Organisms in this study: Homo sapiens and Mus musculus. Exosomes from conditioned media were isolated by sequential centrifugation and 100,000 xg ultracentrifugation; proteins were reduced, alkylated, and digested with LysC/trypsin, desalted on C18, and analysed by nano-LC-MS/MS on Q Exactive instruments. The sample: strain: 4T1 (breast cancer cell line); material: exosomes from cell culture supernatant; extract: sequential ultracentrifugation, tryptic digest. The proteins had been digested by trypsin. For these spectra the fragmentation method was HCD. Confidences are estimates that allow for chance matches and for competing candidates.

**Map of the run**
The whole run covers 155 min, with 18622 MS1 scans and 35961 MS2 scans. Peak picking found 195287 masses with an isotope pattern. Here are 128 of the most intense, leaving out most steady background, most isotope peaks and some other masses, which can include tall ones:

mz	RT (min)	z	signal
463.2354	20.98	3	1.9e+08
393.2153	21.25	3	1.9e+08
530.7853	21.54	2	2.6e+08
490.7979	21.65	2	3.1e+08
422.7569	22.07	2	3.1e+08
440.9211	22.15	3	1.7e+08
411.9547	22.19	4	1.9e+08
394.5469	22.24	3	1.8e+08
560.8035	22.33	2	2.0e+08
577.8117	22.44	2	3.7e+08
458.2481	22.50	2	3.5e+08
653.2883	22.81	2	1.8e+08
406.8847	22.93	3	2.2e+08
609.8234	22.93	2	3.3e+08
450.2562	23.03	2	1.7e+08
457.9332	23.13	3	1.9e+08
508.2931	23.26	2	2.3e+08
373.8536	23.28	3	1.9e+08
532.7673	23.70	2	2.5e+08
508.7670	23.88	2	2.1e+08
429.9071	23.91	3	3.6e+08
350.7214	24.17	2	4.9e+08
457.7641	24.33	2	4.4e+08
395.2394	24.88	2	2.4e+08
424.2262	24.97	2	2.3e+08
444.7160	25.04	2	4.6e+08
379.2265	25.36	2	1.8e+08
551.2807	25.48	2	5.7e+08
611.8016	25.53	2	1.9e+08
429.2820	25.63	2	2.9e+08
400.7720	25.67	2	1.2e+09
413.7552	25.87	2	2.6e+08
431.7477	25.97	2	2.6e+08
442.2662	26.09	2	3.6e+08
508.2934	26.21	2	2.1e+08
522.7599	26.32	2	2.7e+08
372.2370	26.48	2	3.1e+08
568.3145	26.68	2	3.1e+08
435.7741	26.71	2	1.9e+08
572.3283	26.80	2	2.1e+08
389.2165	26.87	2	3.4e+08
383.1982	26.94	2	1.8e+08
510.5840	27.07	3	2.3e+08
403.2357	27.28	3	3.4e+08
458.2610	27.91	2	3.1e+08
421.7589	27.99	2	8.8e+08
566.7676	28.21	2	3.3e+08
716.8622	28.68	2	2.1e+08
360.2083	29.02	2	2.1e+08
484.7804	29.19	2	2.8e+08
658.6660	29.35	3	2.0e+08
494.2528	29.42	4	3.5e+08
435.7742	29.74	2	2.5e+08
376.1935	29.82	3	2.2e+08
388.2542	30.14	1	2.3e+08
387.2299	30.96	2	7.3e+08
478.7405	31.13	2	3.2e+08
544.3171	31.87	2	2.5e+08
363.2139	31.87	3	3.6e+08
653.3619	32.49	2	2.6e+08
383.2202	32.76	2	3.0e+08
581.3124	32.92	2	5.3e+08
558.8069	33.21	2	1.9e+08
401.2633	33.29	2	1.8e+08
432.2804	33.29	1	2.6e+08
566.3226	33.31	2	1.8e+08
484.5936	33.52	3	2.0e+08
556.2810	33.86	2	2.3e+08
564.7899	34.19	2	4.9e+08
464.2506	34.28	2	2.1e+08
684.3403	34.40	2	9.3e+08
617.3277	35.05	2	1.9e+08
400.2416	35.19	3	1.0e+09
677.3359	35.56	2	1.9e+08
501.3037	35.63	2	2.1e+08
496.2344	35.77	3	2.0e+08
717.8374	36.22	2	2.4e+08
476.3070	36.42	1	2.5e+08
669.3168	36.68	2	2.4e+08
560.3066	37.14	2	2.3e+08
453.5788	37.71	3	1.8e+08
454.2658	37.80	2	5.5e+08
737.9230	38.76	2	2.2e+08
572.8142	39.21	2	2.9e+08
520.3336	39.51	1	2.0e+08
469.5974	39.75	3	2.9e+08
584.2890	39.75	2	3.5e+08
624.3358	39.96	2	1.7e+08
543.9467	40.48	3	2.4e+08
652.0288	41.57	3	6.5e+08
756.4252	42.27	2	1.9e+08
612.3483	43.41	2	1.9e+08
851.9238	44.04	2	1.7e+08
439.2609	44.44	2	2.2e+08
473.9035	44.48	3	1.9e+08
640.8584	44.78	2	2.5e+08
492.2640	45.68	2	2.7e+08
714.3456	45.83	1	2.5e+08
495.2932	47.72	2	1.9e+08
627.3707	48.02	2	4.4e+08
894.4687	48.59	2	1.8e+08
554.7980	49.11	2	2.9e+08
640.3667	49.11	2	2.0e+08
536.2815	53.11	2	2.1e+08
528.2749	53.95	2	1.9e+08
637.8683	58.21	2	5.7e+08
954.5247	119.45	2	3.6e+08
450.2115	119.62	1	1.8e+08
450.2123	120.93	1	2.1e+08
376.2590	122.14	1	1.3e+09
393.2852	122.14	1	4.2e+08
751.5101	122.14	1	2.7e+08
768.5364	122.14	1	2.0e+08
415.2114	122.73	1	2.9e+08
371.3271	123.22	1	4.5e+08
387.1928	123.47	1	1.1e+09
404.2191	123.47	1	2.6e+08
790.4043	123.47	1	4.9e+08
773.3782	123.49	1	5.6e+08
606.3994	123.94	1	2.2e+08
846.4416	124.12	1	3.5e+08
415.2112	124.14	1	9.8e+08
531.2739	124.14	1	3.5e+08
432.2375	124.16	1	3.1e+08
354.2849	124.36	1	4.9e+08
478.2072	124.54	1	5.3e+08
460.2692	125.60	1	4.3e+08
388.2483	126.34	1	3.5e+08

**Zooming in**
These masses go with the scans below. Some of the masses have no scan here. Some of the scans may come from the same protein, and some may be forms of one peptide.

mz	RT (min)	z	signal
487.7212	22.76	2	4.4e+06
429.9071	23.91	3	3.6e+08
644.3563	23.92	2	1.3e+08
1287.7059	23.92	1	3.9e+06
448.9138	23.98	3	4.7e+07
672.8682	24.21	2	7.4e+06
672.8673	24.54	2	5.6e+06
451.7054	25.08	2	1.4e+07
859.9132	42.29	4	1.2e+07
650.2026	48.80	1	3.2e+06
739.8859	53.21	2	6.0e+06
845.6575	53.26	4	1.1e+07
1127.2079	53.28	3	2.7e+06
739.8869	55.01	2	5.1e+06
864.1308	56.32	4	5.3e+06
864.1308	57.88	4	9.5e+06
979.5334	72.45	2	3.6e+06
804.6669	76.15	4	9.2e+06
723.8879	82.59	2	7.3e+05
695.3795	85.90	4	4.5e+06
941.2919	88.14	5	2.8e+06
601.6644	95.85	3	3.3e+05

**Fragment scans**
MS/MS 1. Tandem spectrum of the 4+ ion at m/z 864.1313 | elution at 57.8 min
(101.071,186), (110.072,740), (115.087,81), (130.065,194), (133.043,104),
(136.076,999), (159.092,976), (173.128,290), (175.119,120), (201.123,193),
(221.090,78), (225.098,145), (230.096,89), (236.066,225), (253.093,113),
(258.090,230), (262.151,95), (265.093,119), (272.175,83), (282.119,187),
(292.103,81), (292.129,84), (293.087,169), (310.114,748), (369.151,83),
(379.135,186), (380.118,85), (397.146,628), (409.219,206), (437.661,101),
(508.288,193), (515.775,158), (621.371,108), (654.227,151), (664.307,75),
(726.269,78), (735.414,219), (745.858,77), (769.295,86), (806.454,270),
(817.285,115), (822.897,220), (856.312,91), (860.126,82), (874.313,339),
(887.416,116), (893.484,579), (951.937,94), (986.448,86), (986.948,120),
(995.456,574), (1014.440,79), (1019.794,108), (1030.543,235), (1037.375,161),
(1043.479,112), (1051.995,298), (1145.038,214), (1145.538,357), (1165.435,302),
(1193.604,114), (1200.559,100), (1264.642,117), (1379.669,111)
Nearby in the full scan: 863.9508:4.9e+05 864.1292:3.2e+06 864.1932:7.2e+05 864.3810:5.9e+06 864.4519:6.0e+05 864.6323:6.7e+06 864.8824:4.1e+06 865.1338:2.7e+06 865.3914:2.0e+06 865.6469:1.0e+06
Potential peptides:
1) (cam)-DHSPC(cam)YGYQWLSEEHQDAYHSANLVFSR	65%
2) DH(cam)SPC(cam)YGYQWLSEEHQDAYHSANLVFSR	5%
Too few site-determining ions to place the modification firmly.
From: Alpha-2-macroglobulin (A2M, Q7SIH1, Bos taurus), a common contaminant, if the peptide is right
Identified fragments, taking the likeliest candidate: 175.119 -> y1, 262.151 -> y2, 409.219 -> y3, 508.288 -> y4, 621.371 -> y5, 735.414 -> y6, 806.454 -> y7, 893.484 -> y8, 1030.543 -> y9, 515.775 -> y9^2, 1193.604 -> y10, 1264.642 -> y11, 1379.669 -> y12, 822.897 -> y14^2, 887.416 -> y15^2, 951.937 -> y16^2, 995.456 -> y17^2, 1051.995 -> y18^2, 1145.038 -> y19^2, 1019.794 -> y25^3, 310.114 -> b2, 397.146 -> b3, 654.227 -> b5, 817.285 -> b6, 874.313 -> b7, 437.661 -> b7^2, 1037.375 -> b8, 1165.435 -> b9, 745.858 -> y13-NH3^2, 986.448 -> y17-H2O^2, 986.948 -> y17-NH3^2, 1043.479 -> y18-NH3^2, 1200.559 -> y20-NH3^2, 292.103 -> b2-H2O, 379.135 -> b3-H2O, 282.119 -> a2, 369.151 -> a3, 173.128 -> LS-CO internal, 201.123 -> LS internal, 221.090 -> YG internal, 225.098 -> HS internal, 230.096 -> PC(cam)-CO internal, 258.090 -> PC(cam) internal, 292.129 -> YQ internal, 769.295 -> PC(cam)YGYQ internal, 101.071 -> imm(Q), 110.072 -> imm(H), 133.043 -> imm(C(cam)), 136.076 -> imm(Y), 159.092 -> imm(W), 1145.538 -> y19^2 iso1

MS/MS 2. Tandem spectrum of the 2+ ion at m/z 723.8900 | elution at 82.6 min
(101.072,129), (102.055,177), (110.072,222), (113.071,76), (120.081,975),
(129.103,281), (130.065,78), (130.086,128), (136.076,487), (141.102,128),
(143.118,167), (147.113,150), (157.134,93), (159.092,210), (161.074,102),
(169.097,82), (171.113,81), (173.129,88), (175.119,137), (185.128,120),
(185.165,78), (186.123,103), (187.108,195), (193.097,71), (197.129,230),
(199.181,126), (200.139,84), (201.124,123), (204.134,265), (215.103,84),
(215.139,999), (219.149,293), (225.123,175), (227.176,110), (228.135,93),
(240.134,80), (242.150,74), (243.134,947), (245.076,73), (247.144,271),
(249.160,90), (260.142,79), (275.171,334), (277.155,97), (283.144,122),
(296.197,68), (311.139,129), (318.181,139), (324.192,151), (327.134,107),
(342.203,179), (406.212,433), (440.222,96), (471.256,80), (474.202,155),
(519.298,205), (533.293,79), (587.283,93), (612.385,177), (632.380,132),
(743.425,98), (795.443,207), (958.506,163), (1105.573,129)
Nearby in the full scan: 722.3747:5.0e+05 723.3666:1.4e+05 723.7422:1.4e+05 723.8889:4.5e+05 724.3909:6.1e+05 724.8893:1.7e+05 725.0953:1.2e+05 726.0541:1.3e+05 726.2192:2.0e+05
Potential peptides:
1) ELVFYYLIMAK(cam)	45%
2) ELVFYYLIM(cam)AK	25%
Too few site-determining ions to place the modification firmly.
From: Alpha-2-macroglobulin (A2M, Q7SIH1, Bos taurus), a common contaminant, if the peptide is right
Identified fragments, taking the likeliest candidate: 204.134 -> y1, 275.171 -> y2, 406.212 -> y3, 519.298 -> y4, 632.380 -> y5, 795.443 -> y6, 958.506 -> y7, 1105.573 -> y8, 243.134 -> b2, 342.203 -> b3, 186.123 -> y1-H2O, 187.108 -> y1-NH3, 225.123 -> b2-H2O, 324.192 -> b3-H2O, 471.256 -> b4-H2O, 102.055 -> a1, 215.139 -> a2, 199.181 -> LI-CO internal, 219.149 -> VF-CO internal, 227.176 -> LI internal, 247.144 -> VF internal, 249.160 -> YL-CO internal, 277.155 -> YL internal, 283.144 -> FY-CO internal, 311.139 -> FY internal, 327.134 -> YY internal, 474.202 -> FYY internal, 587.283 -> FYYL internal, 120.081 -> imm(F), 136.076 -> imm(Y)

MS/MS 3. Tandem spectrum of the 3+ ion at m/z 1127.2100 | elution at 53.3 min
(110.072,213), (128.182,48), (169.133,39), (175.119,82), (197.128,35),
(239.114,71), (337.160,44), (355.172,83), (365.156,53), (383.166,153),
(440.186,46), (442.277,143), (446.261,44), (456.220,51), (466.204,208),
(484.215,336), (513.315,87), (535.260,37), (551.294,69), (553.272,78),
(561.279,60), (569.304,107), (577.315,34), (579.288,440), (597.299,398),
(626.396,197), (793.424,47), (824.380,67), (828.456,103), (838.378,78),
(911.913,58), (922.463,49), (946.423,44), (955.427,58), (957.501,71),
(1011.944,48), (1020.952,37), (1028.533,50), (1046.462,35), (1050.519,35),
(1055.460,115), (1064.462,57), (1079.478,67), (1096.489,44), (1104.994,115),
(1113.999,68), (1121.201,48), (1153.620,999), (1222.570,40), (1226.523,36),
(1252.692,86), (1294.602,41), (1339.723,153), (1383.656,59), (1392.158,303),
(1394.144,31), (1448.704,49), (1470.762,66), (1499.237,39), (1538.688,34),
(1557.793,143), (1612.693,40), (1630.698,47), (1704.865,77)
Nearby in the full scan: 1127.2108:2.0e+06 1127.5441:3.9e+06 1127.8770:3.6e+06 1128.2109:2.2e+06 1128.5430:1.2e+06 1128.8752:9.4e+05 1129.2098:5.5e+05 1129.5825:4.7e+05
Potential peptides:
1) SGTHTLPVEQGDMQGHFSMSVPVESDIAPVAR	99%
From: Alpha-2-macroglobulin (A2M, Q7SIH1, Bos taurus), a common contaminant
Identified fragments: 175.119 -> y1, 442.277 -> y4, 513.315 -> y5, 626.396 -> y6, 828.456 -> y8, 957.501 -> y9, 1153.620 -> y11, 577.315 -> y11^2, 1252.692 -> y12, 1339.723 -> y13, 1470.762 -> y14, 1557.793 -> y15, 1704.865 -> y16, 1392.158 -> y26^2, 1448.704 -> y27^2, 1499.237 -> y28^2, 383.166 -> b4, 484.215 -> b5, 597.299 -> b6, 793.424 -> b8, 922.463 -> b9, 1050.519 -> b10, 1222.570 -> b12, 1538.688 -> b15, 838.378 -> b16^2, 911.913 -> b17^2, 955.427 -> b18^2, 1020.952 -> b19^2, 1064.462 -> b20^2, 1113.999 -> b21^2, 1383.656 -> y26-NH3^2, 365.156 -> b4-H2O, 466.204 -> b5-H2O, 579.288 -> b6-H2O, 946.423 -> b18-H2O^2, 1011.944 -> b19-H2O^2, 1055.460 -> b20-H2O^2, 1104.994 -> b21-H2O^2, 355.172 -> a4, 456.220 -> a5, 569.304 -> a6, 1121.201 -> precursor-H2O^3, 169.133 -> PV-CO internal, 197.128 -> PV internal, 239.114 -> TH internal, 110.072 -> imm(H)

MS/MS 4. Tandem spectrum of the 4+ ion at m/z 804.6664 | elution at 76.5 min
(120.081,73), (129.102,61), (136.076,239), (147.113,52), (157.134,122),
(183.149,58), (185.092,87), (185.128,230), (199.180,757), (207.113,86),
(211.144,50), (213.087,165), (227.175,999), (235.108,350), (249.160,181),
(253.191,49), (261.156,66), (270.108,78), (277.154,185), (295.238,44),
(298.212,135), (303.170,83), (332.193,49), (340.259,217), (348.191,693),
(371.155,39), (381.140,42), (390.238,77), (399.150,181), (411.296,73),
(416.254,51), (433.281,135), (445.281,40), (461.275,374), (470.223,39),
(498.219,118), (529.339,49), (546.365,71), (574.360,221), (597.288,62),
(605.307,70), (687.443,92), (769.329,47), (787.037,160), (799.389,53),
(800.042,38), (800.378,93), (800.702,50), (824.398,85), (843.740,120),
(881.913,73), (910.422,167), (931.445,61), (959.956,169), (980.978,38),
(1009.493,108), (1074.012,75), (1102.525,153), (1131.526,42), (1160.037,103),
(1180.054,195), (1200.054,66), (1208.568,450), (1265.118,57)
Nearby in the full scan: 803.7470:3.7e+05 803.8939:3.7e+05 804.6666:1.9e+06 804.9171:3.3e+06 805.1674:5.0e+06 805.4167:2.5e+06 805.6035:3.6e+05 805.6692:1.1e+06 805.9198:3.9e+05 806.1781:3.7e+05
Potential peptides:
1) LLIYAILPDGEVVGDSARYEIEH(cam)C(cam)LANK	70%
From: Alpha-2-macroglobulin (A2M, Q7SIH1, Bos taurus), a common contaminant, if the peptide is right
Identified fragments: 147.113 -> y1, 261.156 -> y2, 332.193 -> y3, 445.281 -> y4, 605.307 -> y5, 799.389 -> y6, 824.398 -> y13^2, 881.913 -> y14^2, 910.422 -> y15^2, 959.956 -> y16^2, 1009.493 -> y17^2, 1074.012 -> y18^2, 1102.525 -> y19^2, 1160.037 -> y20^2, 1208.568 -> y21^2, 843.740 -> y22^3, 227.175 -> b2, 340.259 -> b3, 574.360 -> b5, 687.443 -> b6, 129.102 -> y1-H2O, 1200.054 -> y21-NH3^2, 199.180 -> a2, 546.365 -> a5, 157.134 -> AI-CO internal, 183.149 -> LP-CO internal, 185.092 -> PD-CO internal, 185.128 -> AI internal, 207.113 -> YA-CO internal, 211.144 -> LP internal, 213.087 -> PD internal, 235.108 -> YA internal, 249.160 -> IY-CO internal, 270.108 -> PDG internal, 277.154 -> IY internal, 298.212 -> AIL internal, 348.191 -> IYA internal, 390.238 -> LIY internal, 399.150 -> PDGE internal, 461.275 -> LIYA internal, 498.219 -> PDGEV internal, 597.288 -> PDGEVV internal, 136.076 -> imm(Y)

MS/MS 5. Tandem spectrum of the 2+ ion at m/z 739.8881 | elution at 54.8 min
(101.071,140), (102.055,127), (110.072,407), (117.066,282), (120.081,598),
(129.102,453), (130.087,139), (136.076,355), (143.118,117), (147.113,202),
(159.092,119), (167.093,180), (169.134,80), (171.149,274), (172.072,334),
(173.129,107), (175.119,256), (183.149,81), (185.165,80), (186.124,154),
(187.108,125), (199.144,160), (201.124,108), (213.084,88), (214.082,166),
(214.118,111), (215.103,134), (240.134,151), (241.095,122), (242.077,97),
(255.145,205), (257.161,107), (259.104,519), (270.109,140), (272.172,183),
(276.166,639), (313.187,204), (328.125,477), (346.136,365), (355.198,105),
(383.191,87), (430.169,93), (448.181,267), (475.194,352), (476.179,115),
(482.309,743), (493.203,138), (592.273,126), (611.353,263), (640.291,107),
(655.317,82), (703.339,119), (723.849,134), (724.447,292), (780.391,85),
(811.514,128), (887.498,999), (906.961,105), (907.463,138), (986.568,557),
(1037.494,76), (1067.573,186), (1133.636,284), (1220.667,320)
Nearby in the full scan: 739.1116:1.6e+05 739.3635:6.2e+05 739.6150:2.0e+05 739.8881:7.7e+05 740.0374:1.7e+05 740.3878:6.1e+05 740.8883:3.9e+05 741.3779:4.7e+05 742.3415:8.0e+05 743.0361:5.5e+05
Potential peptides:
1) (cam)-SNSFVYLEPLPR	75%
From: Alpha-2-macroglobulin (A2M, Q7SIH1, Bos taurus), a common contaminant, if the peptide is right
Identified fragments: 175.119 -> y1, 272.172 -> y2, 482.309 -> y4, 611.353 -> y5, 887.498 -> y7, 986.568 -> y8, 1133.636 -> y9, 1220.667 -> y10, 259.104 -> b2, 346.136 -> b3, 493.203 -> b4, 592.273 -> b5, 255.145 -> y2-NH3, 241.095 -> b2-H2O, 242.077 -> b2-NH3, 328.125 -> b3-H2O, 475.194 -> b4-H2O, 476.179 -> b4-NH3, 117.066 -> a1, 102.055 -> imm(E), 120.081 -> imm(F), 136.076 -> imm(Y)

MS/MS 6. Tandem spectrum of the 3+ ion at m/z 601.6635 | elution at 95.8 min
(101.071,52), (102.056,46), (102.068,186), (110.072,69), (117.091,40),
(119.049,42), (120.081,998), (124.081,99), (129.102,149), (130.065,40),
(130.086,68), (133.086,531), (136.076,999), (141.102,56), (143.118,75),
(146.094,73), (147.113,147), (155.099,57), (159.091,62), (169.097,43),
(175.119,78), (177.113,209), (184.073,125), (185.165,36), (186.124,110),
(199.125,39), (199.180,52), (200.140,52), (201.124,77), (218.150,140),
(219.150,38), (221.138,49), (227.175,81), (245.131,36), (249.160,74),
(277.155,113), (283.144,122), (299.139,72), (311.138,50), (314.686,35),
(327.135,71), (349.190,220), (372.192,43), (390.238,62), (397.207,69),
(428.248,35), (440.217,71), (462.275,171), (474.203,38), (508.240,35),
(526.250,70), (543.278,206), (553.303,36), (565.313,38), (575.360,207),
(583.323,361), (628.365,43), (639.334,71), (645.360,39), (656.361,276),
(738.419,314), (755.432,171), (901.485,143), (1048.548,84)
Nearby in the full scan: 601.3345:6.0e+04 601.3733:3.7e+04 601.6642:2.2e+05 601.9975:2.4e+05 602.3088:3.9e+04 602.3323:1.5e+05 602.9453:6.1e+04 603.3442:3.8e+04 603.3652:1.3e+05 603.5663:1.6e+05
Potential peptides:
1) (cam)-DLKELVFYYLIMAK	60%
2) DLK(cam)ELVFYYLIMAK	10%
Too few site-determining ions to place the modification firmly.
From: Alpha-2-macroglobulin (A2M, Q7SIH1, Bos taurus), a common contaminant, if the peptide is right
Identified fragments, taking the likeliest candidate: 147.113 -> y1, 218.150 -> y2, 349.190 -> y3, 462.275 -> y4, 575.360 -> y5, 738.419 -> y6, 901.485 -> y7, 1048.548 -> y8, 543.278 -> b4, 656.361 -> b5, 755.432 -> b6, 129.102 -> y1-H2O, 130.086 -> y1-NH3, 200.140 -> y2-H2O, 201.124 -> y2-NH3, 397.207 -> b3-NH3, 526.250 -> b4-NH3, 639.334 -> b5-NH3, 628.365 -> a5, 199.180 -> LI-CO internal, 227.175 -> LI internal, 245.131 -> IM internal, 249.160 -> YL-CO internal, 277.155 -> YL internal, 283.144 -> FY-CO internal, 299.139 -> YY-CO internal, 311.138 -> FY internal, 327.135 -> YY internal, 390.238 -> YLI internal, 440.217 -> YYL internal, 474.203 -> FYY internal, 553.303 -> YYLI internal, 102.056 -> imm(E), 120.081 -> imm(F), 136.076 -> imm(Y)

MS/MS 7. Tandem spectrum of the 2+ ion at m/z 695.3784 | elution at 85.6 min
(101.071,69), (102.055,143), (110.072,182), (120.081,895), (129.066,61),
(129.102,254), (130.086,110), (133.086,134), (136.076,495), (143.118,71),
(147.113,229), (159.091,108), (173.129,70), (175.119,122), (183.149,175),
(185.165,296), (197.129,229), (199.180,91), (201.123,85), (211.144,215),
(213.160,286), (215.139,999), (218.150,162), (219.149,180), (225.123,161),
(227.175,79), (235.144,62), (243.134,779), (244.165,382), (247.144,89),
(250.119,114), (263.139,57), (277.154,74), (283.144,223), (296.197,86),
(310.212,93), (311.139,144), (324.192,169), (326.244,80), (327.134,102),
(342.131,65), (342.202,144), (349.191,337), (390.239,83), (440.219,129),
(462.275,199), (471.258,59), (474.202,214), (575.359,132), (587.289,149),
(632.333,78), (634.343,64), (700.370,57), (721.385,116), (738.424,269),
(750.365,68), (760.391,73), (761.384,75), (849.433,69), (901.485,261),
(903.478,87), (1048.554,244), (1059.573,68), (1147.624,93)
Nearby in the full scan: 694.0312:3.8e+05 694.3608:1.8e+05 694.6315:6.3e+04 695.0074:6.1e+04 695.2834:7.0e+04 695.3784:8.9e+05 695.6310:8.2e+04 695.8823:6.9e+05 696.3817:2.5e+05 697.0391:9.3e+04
Potential peptides:
1) ELVFYYLIMAK	99%
From: Alpha-2-macroglobulin (A2M, Q7SIH1, Bos taurus), a common contaminant
Identified fragments: 147.113 -> y1, 218.150 -> y2, 349.191 -> y3, 462.275 -> y4, 575.359 -> y5, 738.424 -> y6, 901.485 -> y7, 1048.554 -> y8, 1147.624 -> y9, 243.134 -> b2, 342.202 -> b3, 129.102 -> y1-H2O, 130.086 -> y1-NH3, 201.123 -> y2-NH3, 225.123 -> b2-H2O, 324.192 -> b3-H2O, 471.258 -> b4-H2O, 102.055 -> a1, 215.139 -> a2, 199.180 -> LI-CO internal, 219.149 -> VF-CO internal, 227.175 -> LI internal, 247.144 -> VF internal, 277.154 -> YL internal, 283.144 -> FY-CO internal, 311.139 -> FY internal, 327.134 -> YY internal, 390.239 -> YLI internal, 440.219 -> YYL internal, 474.202 -> FYY internal, 587.289 -> FYYL internal, 120.081 -> imm(F), 136.076 -> imm(Y)
Likely also present: IVLLDESFHPLNELVPLVYVEDPK, 4+, precursor 695.38. Ions: 213.160 -> b2, 244.165 -> y2, 326.244 -> b3, 750.365 -> y6, 849.433 -> y7, 1059.573 -> y9

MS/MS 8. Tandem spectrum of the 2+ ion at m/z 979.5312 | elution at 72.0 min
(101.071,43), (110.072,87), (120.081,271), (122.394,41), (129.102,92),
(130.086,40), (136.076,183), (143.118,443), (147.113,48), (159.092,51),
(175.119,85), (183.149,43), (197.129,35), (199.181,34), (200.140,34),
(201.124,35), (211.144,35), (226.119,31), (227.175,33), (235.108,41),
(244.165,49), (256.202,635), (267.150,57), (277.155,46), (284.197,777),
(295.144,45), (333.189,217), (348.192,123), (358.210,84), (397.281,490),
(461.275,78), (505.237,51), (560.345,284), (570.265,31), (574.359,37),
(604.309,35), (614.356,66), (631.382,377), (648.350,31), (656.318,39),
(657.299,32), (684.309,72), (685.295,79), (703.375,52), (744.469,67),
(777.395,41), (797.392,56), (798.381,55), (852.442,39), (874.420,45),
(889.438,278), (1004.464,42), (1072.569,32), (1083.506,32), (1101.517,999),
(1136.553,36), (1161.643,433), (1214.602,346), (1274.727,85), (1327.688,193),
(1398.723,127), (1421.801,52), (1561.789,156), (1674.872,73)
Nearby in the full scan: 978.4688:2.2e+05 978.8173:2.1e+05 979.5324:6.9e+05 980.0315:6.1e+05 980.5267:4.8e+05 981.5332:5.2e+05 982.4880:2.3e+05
Potential peptides:
1) (cam)-LLIYAILPDGEVVGDSAR	75%
From: Alpha-2-macroglobulin (A2M, Q7SIH1, Bos taurus), a common contaminant, if the peptide is right
Identified fragments: 175.119 -> y1, 333.189 -> y3, 505.237 -> y5, 604.309 -> y6, 703.375 -> y7, 889.438 -> y9, 1004.464 -> y10, 1101.517 -> y11, 1214.602 -> y12, 1327.688 -> y13, 1398.723 -> y14, 1561.789 -> y15, 1674.872 -> y16, 284.197 -> b2, 397.281 -> b3, 560.345 -> b4, 631.382 -> b5, 744.469 -> b6, 1083.506 -> y11-H2O, 143.118 -> a1, 256.202 -> a2, 183.149 -> LP-CO internal, 199.181 -> LI-CO internal, 211.144 -> LP internal, 227.175 -> LI internal, 235.108 -> YA internal, 277.155 -> IY internal, 348.192 -> IYA internal, 461.275 -> LIYA internal, 136.076 -> imm(Y)

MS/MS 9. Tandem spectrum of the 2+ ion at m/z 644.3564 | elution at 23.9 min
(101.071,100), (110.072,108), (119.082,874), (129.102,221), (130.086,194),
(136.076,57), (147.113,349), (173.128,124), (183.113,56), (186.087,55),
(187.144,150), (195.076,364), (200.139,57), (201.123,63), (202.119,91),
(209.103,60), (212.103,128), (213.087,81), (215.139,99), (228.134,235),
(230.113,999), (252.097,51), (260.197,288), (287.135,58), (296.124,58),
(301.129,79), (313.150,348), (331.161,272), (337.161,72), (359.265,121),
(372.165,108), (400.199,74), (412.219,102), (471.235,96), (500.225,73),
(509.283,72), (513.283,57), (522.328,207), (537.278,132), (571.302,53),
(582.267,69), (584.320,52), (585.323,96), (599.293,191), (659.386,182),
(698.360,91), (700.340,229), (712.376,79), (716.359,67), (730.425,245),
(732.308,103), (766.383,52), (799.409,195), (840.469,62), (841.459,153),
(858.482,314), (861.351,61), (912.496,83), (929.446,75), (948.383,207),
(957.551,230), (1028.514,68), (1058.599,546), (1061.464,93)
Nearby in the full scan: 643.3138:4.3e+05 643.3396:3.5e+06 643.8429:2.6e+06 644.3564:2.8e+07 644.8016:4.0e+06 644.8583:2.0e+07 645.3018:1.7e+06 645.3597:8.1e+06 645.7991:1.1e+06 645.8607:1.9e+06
Potential peptides:
1) TQTVQAHYVLK	99%
From: Alpha-2-macroglobulin (A2M, Q7SIH1, Bos taurus), a common contaminant
Identified fragments: 147.113 -> y1, 260.197 -> y2, 359.265 -> y3, 522.328 -> y4, 659.386 -> y5, 730.425 -> y6, 858.482 -> y7, 957.551 -> y8, 1058.599 -> y9, 230.113 -> b2, 331.161 -> b3, 766.383 -> b7, 929.446 -> b8, 1028.514 -> b9, 571.302 -> b10^2, 129.102 -> y1-H2O, 130.086 -> y1-NH3, 841.459 -> y7-NH3, 585.323 -> y10-NH3^2, 212.103 -> b2-H2O, 213.087 -> b2-NH3, 313.150 -> b3-H2O, 412.219 -> b4-H2O, 202.119 -> a2, 173.128 -> TV-CO internal, 183.113 -> TV-H2O internal, 201.123 -> TV internal, 209.103 -> AH internal, 301.129 -> HY internal, 337.161 -> QAH internal, 372.165 -> AHY internal, 400.199 -> HYV internal, 471.235 -> AHYV internal, 500.225 -> QAHY internal, 513.283 -> HYVL internal, 101.071 -> imm(Q), 110.072 -> imm(H), 136.076 -> imm(Y)
Likely also present: INISEGNC(cam)PER, 2+, precursor 644.80. Ions: 228.134 -> b2, 732.308 -> y6, 861.351 -> y7, 948.383 -> y8, 1061.464 -> y9

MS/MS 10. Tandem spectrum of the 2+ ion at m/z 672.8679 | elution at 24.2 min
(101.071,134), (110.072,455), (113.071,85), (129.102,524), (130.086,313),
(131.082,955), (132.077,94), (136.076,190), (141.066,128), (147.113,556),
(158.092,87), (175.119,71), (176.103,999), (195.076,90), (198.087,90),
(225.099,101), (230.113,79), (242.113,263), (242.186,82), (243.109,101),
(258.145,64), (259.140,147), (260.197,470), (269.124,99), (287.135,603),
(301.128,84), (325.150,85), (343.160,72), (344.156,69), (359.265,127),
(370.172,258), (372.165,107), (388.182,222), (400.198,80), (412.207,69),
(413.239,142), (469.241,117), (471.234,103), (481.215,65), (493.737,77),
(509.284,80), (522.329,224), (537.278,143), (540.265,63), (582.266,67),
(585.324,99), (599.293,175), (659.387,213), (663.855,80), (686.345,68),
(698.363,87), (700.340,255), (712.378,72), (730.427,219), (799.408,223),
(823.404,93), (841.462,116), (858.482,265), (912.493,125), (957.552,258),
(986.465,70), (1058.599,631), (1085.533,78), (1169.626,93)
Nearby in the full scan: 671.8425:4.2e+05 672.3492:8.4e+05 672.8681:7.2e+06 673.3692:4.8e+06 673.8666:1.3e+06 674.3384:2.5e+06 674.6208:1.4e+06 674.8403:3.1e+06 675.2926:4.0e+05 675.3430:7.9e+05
Relative to scan 9, this peptide measures about 57.02 Da heavier. Shared peaks include that scan's y2, y3, y4, y5, y6, y7, y8 and y9. Shifted by that mass: scan 9's b2 to 287.135, b3 to 388.182, b7 to 823.404, b8 to 986.465, b9 to 1085.533.
Potential peptides:
1) (cam)-TQTVQAHYVLK	70%
From: Alpha-2-macroglobulin (A2M, Q7SIH1, Bos taurus), a common contaminant, if the peptide is right
Identified fragments: 147.113 -> y1, 260.197 -> y2, 359.265 -> y3, 522.329 -> y4, 659.387 -> y5, 730.427 -> y6, 858.482 -> y7, 957.552 -> y8, 1058.599 -> y9, 287.135 -> b2, 388.182 -> b3, 686.345 -> b6, 823.404 -> b7, 412.207 -> b7^2, 986.465 -> b8, 493.737 -> b8^2, 1085.533 -> b9, 129.102 -> y1-H2O, 130.086 -> y1-NH3, 242.186 -> y2-H2O, 841.462 -> y7-NH3, 1169.626 -> y10-NH3, 585.324 -> y10-NH3^2, 269.124 -> b2-H2O, 370.172 -> b3-H2O, 469.241 -> b4-H2O, 131.082 -> a1, 259.140 -> a2, 663.855 -> precursor-H2O^2, 230.113 -> QT internal, 301.128 -> HY internal, 372.165 -> AHY internal, 400.198 -> HYV internal, 471.234 -> AHYV internal, 101.071 -> imm(Q), 110.072 -> imm(H), 136.076 -> imm(Y)

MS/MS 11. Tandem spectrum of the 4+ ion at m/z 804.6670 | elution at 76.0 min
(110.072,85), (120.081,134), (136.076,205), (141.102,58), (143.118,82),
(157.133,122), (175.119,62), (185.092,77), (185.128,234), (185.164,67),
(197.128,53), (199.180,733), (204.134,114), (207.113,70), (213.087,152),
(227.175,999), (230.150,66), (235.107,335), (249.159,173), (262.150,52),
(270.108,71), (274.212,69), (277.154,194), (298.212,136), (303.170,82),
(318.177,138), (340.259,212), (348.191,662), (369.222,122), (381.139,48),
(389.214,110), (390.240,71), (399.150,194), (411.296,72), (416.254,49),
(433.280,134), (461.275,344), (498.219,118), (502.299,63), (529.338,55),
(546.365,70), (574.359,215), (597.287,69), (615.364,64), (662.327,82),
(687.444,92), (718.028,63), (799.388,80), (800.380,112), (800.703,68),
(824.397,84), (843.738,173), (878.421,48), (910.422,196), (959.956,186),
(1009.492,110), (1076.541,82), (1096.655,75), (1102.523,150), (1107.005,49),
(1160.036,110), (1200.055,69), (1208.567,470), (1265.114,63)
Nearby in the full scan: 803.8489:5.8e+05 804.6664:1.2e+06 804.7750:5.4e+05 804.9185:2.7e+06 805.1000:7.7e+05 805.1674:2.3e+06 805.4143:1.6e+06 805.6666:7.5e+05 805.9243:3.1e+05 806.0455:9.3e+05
Potential peptides: no reliable match

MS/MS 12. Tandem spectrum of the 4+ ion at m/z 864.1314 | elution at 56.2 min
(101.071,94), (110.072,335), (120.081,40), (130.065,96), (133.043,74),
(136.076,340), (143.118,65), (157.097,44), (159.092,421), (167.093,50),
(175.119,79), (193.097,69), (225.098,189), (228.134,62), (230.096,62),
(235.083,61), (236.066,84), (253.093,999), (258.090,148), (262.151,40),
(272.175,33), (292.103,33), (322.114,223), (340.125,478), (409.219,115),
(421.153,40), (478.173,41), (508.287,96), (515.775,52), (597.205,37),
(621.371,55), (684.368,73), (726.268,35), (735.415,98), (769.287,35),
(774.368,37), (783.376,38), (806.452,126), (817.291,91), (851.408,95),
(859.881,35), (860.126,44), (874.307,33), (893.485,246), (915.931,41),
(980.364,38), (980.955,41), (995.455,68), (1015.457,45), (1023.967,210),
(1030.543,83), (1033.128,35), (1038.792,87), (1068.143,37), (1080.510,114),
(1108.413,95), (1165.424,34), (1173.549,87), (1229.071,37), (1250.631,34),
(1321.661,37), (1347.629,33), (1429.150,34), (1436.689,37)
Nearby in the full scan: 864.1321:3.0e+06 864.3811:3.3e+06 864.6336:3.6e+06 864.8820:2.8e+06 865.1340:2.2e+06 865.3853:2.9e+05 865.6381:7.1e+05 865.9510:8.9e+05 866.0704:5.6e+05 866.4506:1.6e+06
Potential peptides: unidentified

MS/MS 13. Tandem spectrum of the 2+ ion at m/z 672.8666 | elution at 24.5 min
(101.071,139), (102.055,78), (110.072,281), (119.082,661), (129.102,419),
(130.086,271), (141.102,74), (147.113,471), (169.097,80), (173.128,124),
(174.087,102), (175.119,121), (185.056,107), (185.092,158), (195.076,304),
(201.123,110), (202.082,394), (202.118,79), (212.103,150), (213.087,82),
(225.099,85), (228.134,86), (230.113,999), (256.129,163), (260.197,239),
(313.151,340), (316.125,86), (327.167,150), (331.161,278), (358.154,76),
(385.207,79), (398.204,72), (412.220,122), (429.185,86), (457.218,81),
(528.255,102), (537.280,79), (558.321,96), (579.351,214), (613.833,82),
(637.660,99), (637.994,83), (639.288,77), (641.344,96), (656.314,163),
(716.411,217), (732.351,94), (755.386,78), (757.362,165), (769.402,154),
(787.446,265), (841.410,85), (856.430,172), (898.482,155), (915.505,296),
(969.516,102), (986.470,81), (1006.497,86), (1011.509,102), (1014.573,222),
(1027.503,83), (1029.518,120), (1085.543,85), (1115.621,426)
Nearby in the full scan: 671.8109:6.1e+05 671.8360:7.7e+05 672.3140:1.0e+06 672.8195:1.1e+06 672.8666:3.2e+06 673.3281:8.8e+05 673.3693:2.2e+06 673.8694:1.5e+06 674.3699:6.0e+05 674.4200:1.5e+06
Potential peptides:
1) TQTVQAH(cam)YVLK	40%
From: Alpha-2-macroglobulin (A2M, Q7SIH1, Bos taurus), a common contaminant, if the peptide is right
Identified fragments: 147.113 -> y1, 260.197 -> y2, 716.411 -> y5, 787.446 -> y6, 915.505 -> y7, 1014.573 -> y8, 1115.621 -> y9, 230.113 -> b2, 331.161 -> b3, 986.470 -> b8, 1085.543 -> b9, 129.102 -> y1-H2O, 130.086 -> y1-NH3, 898.482 -> y7-NH3, 613.833 -> y10-NH3^2, 212.103 -> b2-H2O, 213.087 -> b2-NH3, 313.151 -> b3-H2O, 412.220 -> b4-H2O, 202.118 -> a2, 173.128 -> TV-CO internal, 201.123 -> TV internal, 228.134 -> VQ internal, 358.154 -> H(cam)Y internal, 429.185 -> AH(cam)Y internal, 457.218 -> H(cam)YV internal, 528.255 -> AH(cam)YV internal, 101.071 -> imm(Q), 110.072 -> imm(H)

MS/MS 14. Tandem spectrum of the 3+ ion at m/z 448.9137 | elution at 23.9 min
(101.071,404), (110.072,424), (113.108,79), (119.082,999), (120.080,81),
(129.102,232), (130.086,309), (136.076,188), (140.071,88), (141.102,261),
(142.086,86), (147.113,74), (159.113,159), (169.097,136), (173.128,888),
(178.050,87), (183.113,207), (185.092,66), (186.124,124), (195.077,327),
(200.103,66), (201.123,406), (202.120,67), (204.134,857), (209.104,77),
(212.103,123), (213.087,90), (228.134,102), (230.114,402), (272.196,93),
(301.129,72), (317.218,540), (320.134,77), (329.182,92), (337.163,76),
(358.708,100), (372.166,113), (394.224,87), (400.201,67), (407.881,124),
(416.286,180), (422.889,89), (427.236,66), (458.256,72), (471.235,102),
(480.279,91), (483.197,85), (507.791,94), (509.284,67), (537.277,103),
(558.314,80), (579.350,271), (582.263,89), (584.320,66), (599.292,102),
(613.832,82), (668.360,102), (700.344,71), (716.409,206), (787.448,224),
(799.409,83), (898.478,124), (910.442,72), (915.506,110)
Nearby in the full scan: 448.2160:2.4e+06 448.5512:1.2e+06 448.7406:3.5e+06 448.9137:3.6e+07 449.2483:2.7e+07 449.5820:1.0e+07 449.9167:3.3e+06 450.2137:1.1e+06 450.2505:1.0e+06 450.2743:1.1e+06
Potential peptides: no reliable match

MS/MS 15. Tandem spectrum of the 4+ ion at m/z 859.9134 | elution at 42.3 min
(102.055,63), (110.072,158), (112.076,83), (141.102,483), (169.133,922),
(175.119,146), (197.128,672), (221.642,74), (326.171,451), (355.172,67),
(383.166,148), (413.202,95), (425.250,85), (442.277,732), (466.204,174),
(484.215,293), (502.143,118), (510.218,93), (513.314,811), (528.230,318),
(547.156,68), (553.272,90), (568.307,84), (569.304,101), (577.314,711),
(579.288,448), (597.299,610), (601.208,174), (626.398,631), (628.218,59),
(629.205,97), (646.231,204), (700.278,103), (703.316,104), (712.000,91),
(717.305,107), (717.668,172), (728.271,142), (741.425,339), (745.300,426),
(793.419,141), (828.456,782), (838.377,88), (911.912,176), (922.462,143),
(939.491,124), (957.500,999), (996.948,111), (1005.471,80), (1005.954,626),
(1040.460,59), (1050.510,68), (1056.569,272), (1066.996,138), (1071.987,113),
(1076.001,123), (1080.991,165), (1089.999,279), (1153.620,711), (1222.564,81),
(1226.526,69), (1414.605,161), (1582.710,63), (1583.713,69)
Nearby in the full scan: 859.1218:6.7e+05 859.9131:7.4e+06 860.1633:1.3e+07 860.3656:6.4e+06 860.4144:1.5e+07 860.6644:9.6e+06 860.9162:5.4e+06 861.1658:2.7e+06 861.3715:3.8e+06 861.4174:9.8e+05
Potential peptides: not identified

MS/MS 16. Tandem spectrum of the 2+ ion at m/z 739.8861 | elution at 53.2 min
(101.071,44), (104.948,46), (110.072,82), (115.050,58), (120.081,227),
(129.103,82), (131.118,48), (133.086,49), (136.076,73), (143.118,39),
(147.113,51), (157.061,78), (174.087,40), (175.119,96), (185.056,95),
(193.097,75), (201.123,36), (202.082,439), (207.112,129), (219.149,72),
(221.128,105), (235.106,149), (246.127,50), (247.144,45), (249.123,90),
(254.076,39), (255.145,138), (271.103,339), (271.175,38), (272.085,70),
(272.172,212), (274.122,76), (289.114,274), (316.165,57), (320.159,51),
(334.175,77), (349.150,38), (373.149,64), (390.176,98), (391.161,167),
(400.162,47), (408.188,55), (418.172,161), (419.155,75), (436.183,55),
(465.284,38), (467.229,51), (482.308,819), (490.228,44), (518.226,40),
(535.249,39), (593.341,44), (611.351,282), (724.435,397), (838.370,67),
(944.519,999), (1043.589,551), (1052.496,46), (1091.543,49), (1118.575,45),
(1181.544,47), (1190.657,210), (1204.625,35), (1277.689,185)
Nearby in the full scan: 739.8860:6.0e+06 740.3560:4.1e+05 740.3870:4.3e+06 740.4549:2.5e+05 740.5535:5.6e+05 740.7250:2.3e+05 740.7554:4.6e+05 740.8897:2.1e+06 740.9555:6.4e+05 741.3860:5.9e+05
Potential peptides: unidentified

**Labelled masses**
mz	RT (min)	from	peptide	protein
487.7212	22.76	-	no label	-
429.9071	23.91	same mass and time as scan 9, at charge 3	TQTVQAHYVLK	A2M of Bos taurus, a contaminant
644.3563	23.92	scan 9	TQTVQAHYVLK	A2M of Bos taurus, a contaminant
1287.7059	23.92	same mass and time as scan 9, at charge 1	TQTVQAHYVLK	A2M of Bos taurus, a contaminant
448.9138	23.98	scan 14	no label	-
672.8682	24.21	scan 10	(cam)-TQTVQAHYVLK (uncertain)	A2M of Bos taurus, a contaminant, if the peptide is right
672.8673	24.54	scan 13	TQTVQAH(cam)YVLK (only a guess)	A2M of Bos taurus, a contaminant, if the peptide is right
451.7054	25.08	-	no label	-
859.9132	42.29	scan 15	no label	-
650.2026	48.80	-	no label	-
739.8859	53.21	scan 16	no label	-
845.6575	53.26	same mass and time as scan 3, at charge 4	SGTHTLPVEQGDMQGHFSMSVPVESDIAPVAR	A2M of Bos taurus, a contaminant
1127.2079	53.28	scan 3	SGTHTLPVEQGDMQGHFSMSVPVESDIAPVAR	A2M of Bos taurus, a contaminant
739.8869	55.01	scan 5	(cam)-SNSFVYLEPLPR (uncertain)	A2M of Bos taurus, a contaminant, if the peptide is right
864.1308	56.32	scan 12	no label	-
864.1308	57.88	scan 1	(cam)-DHSPC(cam)YGYQWLSEEHQDAYHSANLVFSR (uncertain)	A2M of Bos taurus, a contaminant, if the peptide is right
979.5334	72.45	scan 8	(cam)-LLIYAILPDGEVVGDSAR (uncertain)	A2M of Bos taurus, a contaminant, if the peptide is right
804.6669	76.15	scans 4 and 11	LLIYAILPDGEVVGDSARYEIEH(cam)C(cam)LANK (uncertain)	A2M of Bos taurus, a contaminant, if the peptide is right
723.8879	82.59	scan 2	ELVFYYLIMAK(cam) (only a guess)	A2M of Bos taurus, a contaminant, if the peptide is right
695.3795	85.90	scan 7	ELVFYYLIMAK	A2M of Bos taurus, a contaminant
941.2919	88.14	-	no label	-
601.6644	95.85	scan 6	(cam)-DLKELVFYYLIMAK (uncertain)	A2M of Bos taurus, a contaminant, if the peptide is right

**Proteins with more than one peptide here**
- Scans 3, 7 and 9: 3 peptides of Alpha-2-macroglobulin (A2M, Q7SIH1, Bos taurus), a common contaminant. These scans cover residues 473-483, 492-502 and 508-539 of its 1510 residues. Scans 1, 2, 4, 5, 6, 8, 10 and 13 may belong here too.